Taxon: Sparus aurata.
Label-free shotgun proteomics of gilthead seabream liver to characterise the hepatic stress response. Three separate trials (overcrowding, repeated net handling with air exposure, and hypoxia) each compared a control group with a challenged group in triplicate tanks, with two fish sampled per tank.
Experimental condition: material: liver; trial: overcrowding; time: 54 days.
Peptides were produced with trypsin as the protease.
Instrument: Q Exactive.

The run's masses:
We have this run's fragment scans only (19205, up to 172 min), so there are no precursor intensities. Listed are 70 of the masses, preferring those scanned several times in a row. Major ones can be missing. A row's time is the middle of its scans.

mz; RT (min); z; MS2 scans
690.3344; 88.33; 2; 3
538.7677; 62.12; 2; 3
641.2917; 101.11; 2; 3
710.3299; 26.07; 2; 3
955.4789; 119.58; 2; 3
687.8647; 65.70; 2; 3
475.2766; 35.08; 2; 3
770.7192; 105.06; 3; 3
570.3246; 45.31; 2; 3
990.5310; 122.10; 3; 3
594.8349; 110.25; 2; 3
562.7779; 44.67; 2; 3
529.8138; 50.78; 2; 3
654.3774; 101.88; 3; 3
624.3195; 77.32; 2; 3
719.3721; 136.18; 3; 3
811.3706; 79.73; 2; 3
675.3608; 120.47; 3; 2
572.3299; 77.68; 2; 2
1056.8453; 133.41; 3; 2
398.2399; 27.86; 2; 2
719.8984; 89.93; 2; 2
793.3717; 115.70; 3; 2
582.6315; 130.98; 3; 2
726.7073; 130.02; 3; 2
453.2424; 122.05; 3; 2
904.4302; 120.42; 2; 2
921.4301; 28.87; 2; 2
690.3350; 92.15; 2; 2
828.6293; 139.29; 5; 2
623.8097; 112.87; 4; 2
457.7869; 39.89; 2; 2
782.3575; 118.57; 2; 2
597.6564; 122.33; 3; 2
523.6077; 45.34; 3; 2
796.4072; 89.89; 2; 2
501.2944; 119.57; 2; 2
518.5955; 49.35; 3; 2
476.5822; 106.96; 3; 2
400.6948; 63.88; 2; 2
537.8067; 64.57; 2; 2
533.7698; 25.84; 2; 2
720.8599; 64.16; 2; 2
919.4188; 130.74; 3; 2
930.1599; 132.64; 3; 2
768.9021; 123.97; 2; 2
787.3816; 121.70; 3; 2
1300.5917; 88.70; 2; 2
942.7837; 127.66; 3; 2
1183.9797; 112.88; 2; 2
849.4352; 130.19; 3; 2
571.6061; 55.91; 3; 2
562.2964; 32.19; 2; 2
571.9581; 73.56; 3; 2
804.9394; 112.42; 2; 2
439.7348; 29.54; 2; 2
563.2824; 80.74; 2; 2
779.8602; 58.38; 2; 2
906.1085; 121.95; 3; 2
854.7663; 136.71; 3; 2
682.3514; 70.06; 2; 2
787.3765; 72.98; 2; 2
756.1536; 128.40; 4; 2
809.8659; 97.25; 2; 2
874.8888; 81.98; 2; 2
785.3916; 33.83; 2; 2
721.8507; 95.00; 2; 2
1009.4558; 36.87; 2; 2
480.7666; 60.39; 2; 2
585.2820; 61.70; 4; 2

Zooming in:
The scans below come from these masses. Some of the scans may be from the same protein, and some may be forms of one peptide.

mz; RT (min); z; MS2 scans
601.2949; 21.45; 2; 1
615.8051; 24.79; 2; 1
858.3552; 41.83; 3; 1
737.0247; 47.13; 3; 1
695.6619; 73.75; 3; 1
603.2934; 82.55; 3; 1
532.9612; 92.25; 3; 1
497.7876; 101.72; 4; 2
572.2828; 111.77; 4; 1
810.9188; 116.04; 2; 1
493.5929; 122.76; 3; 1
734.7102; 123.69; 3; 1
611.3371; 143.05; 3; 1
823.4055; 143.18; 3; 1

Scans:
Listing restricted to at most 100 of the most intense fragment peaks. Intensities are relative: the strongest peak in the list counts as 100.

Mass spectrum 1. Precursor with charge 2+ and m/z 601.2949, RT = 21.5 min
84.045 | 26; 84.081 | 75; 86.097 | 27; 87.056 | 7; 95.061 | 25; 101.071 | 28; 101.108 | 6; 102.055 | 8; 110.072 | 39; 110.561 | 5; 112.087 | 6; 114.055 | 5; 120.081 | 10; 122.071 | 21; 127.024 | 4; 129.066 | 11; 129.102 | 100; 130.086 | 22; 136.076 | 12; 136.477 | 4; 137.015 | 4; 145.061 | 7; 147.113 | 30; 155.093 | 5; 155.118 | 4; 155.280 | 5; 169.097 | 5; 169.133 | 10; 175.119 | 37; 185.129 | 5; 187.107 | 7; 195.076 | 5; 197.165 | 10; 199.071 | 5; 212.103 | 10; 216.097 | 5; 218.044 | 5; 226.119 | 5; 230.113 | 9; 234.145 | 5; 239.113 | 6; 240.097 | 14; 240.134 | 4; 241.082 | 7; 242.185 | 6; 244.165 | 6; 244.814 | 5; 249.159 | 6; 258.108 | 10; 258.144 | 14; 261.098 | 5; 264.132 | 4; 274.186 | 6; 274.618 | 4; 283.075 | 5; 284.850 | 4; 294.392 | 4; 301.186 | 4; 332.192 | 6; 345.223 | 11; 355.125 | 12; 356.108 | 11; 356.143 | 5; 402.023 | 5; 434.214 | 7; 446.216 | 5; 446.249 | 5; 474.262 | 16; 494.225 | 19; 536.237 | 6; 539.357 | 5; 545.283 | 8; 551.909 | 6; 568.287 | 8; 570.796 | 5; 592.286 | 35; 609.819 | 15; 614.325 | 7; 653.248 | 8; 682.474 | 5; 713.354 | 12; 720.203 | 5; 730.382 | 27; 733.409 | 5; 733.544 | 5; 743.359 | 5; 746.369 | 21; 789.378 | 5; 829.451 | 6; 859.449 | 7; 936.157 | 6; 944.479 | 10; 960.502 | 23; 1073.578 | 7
Best match: QEDVQQEAVR
Assignment confidence: confident
Source protein: Iron-sulfur cluster assembly enzyme b (ISCU, A0A671XJU7)
Ion assignments:
y1 175.119
y2 274.186
y3 345.223
y4 474.262
y6 730.382
y7 829.451
y8 944.479
b2 258.108
y6-NH3 713.354
b2-H2O 240.097
b2-NH3 241.082
b3-H2O 355.125
b3-NH3 356.108
a1 101.071
a2 230.113
prec-H2O++ 592.286
E-H2O immonium 84.045
E immonium 102.055
R-NH3 immonium 112.087
Likely co-fragmented peptide: KITIGQSPTEK, 2+, precursor 601.34. Ions: y1 147.113, b2 242.185, y7 746.369, y8 859.449, y9 960.502, y10 1073.578

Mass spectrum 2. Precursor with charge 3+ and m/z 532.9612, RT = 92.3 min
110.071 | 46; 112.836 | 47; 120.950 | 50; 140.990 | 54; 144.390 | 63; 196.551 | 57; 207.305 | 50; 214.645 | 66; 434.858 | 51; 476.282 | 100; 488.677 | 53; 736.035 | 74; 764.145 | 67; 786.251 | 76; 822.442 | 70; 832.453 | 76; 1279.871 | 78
Best match: HSILSQVGEGILSTR
Assignment confidence: possible
Source protein: Ubiquinol-cytochrome c reductase core protein 2a (LOC115576375, A0A671XZB4), if the peptide is right
Ion assignments:
y4 476.282
y8 832.453
b8 822.442
H immonium 110.071

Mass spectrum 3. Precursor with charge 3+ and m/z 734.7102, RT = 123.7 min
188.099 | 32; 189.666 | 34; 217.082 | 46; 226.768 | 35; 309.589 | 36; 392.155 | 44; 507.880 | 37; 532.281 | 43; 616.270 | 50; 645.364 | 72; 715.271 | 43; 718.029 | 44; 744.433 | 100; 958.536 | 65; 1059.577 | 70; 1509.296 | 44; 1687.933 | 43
Best match: YNNLQPGDQLTDVVLNVSGR
Assignment confidence: probable
Source protein: Lysine--tRNA ligase (KARS1, A0A671XL88)
Ion assignments:
y5 532.281
y6 645.364
y7 744.433
y9 958.536
y10 1059.577
b3 392.155
b5-NH3 616.270
internal-TD 217.082

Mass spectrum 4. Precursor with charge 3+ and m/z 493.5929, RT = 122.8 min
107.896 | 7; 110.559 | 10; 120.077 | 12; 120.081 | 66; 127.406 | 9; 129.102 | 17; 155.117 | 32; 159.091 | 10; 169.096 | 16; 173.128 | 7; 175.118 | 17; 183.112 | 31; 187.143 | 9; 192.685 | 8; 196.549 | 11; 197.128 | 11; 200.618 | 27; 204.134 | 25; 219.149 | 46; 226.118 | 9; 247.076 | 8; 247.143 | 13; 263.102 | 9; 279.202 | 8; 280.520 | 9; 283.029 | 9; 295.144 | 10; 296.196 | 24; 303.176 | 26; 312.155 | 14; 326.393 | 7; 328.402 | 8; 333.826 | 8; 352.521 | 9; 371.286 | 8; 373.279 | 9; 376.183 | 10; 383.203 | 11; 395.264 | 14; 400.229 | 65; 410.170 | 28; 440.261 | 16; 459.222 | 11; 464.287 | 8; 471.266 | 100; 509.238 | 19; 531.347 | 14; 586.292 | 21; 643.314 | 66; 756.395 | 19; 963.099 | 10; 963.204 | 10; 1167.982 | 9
Best match: VFFDITIGDAPAGR
Assignment confidence: confident
Source protein: Peptidyl-prolyl cis-trans isomerase (LOC115592636, A0A671YKH6)
Ion assignments:
y1 175.118
y3 303.176
y4 400.229
y4++ 200.618
y5 471.266
y6 586.292
y7 643.314
y8 756.395
b2 247.143
b4 509.238
y4-NH3 383.203
a2 219.149
internal-AP 169.096
internal-PAG 226.118
internal-FD 263.102
internal-FF 295.144
internal-FDI 376.183
internal-FFD 410.170
F immonium 120.081

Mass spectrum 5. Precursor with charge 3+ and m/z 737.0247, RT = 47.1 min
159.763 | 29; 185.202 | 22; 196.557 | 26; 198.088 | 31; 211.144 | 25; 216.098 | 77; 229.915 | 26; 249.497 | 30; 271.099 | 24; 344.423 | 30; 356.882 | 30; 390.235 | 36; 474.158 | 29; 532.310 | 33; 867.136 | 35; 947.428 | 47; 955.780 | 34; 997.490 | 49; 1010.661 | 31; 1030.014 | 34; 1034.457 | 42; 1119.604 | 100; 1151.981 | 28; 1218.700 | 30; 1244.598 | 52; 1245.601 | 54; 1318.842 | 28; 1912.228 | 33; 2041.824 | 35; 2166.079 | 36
Best match: NTAEESESGGKPLTFEAAATAK
Assignment confidence: possible
Source protein: Putative monooxygenase p33MONOX (kiaa1191, A0A671WJD9), if the peptide is right
Ion assignments:
y4 390.235
y6 532.310
y11 1119.604
y20++ 997.490
b2 216.098
b2-H2O 198.088

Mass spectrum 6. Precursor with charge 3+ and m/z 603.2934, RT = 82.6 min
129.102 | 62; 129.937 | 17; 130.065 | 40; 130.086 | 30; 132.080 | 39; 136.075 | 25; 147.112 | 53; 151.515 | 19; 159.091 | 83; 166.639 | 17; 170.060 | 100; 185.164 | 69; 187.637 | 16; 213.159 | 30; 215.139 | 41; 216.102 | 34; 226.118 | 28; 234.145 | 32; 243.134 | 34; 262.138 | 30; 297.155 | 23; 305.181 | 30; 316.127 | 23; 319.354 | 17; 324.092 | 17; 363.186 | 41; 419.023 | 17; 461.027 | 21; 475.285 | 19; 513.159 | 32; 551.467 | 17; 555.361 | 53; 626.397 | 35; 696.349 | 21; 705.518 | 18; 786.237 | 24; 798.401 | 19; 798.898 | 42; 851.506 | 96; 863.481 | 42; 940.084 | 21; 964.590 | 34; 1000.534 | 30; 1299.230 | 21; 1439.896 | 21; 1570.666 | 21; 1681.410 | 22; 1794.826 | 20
Best match: WETPYMHSLSTVAASK
Assignment confidence: confident
Source protein: guanidinoacetate N-methyltransferase (GAMT, A0A671VCU1)
Ion assignments:
y1 147.112
y2 234.145
y3 305.181
y5 475.285
y9 863.481
y10 1000.534
y13++ 696.349
b2 316.127
y1-H2O 129.102
y1-NH3 130.086
Y immonium 136.075
W immonium 159.091

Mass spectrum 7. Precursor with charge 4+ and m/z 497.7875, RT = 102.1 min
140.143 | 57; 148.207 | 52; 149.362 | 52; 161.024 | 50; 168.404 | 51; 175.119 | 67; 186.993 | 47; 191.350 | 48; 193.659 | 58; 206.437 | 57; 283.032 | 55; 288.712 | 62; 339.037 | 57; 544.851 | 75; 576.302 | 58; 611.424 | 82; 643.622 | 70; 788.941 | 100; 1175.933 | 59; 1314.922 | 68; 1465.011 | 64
Best match: IQGLTEEERAHLLPLLR
Assignment confidence: probable
Source protein: Pterin-4-alpha-carbinolamine dehydratase (PCBD1, A0A671XME6)
Ion assignments:
y1 175.119
y5 611.424
y9++ 544.851
y13++ 788.941

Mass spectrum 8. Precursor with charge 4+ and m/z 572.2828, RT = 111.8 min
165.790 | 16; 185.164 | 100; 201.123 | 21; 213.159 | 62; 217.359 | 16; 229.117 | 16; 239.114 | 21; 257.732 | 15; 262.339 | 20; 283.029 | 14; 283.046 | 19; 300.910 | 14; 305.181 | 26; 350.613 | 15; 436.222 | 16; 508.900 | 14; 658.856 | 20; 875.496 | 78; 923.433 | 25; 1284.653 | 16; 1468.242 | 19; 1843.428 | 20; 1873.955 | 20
Best match: LVMPGGIDTHTHMELAFMGTK
Assignment confidence: possible
Source protein: Dihydropyrimidinase (DPYS, A0A671VFD2), if the peptide is right
Ion assignments:
y3 305.181
y4 436.222
y17++ 923.433
b2 213.159
a2 185.164

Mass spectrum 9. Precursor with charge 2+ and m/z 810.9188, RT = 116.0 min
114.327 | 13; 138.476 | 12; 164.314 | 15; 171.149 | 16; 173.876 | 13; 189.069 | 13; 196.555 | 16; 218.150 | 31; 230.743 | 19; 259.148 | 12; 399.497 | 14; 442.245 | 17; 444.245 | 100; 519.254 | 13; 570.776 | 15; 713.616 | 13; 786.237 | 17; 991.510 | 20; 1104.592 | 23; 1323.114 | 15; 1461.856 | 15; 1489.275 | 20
Best match: GMNTLIGYDLVPEAK
Assignment confidence: probable
Source protein: Cytochrome c oxidase subunit 5A, mitochondrial (LOC115579772, A0A671XY11)
Ion assignments:
y2 218.150
y4 444.245
y9 991.510
y10 1104.592
b2 189.069

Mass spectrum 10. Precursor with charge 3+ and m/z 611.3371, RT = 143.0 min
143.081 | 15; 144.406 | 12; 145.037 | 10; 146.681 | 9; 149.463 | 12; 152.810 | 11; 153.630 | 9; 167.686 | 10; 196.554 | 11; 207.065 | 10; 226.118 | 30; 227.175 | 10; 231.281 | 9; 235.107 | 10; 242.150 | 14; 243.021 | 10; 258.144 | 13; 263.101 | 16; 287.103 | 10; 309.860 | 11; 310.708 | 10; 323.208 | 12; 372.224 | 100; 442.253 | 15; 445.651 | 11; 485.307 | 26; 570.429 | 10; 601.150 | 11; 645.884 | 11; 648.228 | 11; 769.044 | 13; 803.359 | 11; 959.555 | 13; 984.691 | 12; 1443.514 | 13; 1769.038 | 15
Best match: AAVAGGTTMILDFVIPQK
Assignment confidence: probable
Source protein: Dihydropyrimidinase (DPYS, A0A671VFD2)
Ion assignments:
y3 372.224
y4 485.307
y8 959.555
b2 143.081
b3 242.150
y2-NH3 258.144

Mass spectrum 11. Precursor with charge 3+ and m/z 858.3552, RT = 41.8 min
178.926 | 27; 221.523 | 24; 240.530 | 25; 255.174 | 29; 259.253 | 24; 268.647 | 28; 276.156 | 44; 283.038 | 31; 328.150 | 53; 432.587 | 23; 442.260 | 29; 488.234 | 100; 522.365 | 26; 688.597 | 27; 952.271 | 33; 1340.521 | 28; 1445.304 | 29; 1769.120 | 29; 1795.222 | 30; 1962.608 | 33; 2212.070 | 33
Best match: TPELEGPDEDEEDEAGEKDPDEK
Assignment confidence: possible
Source protein: protein disulfide-isomerase (TMX3, A0A671XWU6), if the peptide is right
Ion assignments:
y2 276.156
y4 488.234
b3 328.150

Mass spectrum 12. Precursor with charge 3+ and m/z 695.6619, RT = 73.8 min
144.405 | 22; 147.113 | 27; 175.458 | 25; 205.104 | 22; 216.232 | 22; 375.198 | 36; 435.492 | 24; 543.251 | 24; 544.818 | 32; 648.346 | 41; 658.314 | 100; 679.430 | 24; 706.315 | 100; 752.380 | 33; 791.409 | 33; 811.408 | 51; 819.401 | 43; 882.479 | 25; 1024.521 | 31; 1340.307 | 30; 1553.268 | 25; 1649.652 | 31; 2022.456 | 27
Best match: DRAEAYIQEEQYEEAIK
Assignment confidence: probable
Source protein: DnaJ homolog subfamily C member 3 (dnajc3a, A0A671UUX2)
Ion assignments:
y1 147.113
y6 752.380
b5 543.251
b6 706.315
b7 819.401
a7 791.409

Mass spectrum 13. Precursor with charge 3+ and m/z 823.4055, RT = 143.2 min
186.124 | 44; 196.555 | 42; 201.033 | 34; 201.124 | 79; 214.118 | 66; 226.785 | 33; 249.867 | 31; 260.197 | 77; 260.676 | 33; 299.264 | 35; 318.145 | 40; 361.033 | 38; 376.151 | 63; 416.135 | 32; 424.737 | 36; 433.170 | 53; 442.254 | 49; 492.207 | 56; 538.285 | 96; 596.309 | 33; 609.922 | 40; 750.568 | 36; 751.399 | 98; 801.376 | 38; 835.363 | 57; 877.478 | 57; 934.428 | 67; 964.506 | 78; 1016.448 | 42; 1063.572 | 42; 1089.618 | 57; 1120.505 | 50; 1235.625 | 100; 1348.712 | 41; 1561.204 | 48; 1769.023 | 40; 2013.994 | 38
Best match: AGPYDSIMVADIGDVNVNVYDLK
Assignment confidence: probable
Source protein: Agmatinase (putative) (AGMAT, A0A671TGI2)
Ion assignments:
y2 260.197
y4 538.285
y6 751.399
y8 964.506
y9 1063.572
y11 1235.625
y12 1348.712
b8 835.363
b9 934.428
b11 1120.505
internal-GPY 318.145
internal-PYD 376.151
internal-GPYD 433.170
internal-NVYD 492.207

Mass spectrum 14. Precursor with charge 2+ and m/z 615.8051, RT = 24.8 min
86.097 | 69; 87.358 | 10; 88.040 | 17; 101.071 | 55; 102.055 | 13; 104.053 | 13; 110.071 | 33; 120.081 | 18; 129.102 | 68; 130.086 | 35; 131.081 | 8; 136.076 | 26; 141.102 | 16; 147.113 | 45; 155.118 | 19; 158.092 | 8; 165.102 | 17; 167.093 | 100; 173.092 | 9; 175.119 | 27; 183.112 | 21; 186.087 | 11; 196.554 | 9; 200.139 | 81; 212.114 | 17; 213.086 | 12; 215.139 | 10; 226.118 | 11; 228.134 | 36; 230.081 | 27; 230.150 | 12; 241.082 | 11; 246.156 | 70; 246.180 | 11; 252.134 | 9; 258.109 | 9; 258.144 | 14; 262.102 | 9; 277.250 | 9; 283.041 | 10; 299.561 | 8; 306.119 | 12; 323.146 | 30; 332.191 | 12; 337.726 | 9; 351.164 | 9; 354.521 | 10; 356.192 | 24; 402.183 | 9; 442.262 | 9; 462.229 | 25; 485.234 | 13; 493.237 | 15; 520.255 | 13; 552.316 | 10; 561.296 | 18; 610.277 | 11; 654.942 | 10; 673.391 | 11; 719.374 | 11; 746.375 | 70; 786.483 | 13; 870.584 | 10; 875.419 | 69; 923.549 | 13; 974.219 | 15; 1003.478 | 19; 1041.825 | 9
Best match: NLQEGQVTDAR
Assignment confidence: confident
Source protein: CCR4-NOT transcription complex subunit 9 (CNOT9, A0A671U5S4)
Ion assignments:
y1 175.119
y2 246.156
y4 462.229
y5 561.296
y7 746.375
y8 875.419
y9 1003.478
b2 228.134
b3 356.192
b4 485.234
y1-NH3 158.092
y9-H2O++ 493.237
a2 200.139
L/I immonium 86.097
D immonium 88.040
Q immonium 101.071
E immonium 102.055

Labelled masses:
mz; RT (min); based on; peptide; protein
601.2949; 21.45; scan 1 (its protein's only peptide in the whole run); QEDVQQEAVR; ISCU (rests on one peptide)
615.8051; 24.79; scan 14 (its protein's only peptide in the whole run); NLQEGQVTDAR; CNOT9 (rests on one peptide)
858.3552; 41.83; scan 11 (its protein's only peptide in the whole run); TPELEGPDEDEEDEAGEKDPDEK (uncertain); TMX3, if the peptide is right (rests on one peptide)
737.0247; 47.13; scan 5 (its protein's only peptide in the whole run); NTAEESESGGKPLTFEAAATAK (uncertain); Putative monooxygenase p33MONOX (A0A671WJD9), if the peptide is right (rests on one peptide)
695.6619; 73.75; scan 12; DRAEAYIQEEQYEEAIK; dnajc3a
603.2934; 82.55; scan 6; WETPYMHSLSTVAASK; GAMT
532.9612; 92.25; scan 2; HSILSQVGEGILSTR (uncertain); Ubiquinol-cytochrome c reductase core protein 2a (A0A671XZB4), if the peptide is right
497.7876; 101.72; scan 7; IQGLTEEERAHLLPLLR; PCBD1
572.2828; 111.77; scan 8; LVMPGGIDTHTHMELAFMGTK (uncertain); DPYS, if the peptide is right
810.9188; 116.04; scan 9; GMNTLIGYDLVPEAK; Cytochrome c oxidase subunit 5A, mitochondrial (A0A671XY11)
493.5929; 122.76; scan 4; VFFDITIGDAPAGR; Peptidyl-prolyl cis-trans isomerase (A0A671YKH6)
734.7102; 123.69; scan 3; YNNLQPGDQLTDVVLNVSGR; KARS1
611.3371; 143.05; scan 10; AAVAGGTTMILDFVIPQK; DPYS
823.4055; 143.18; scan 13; AGPYDSIMVADIGDVNVNVYDLK; AGMAT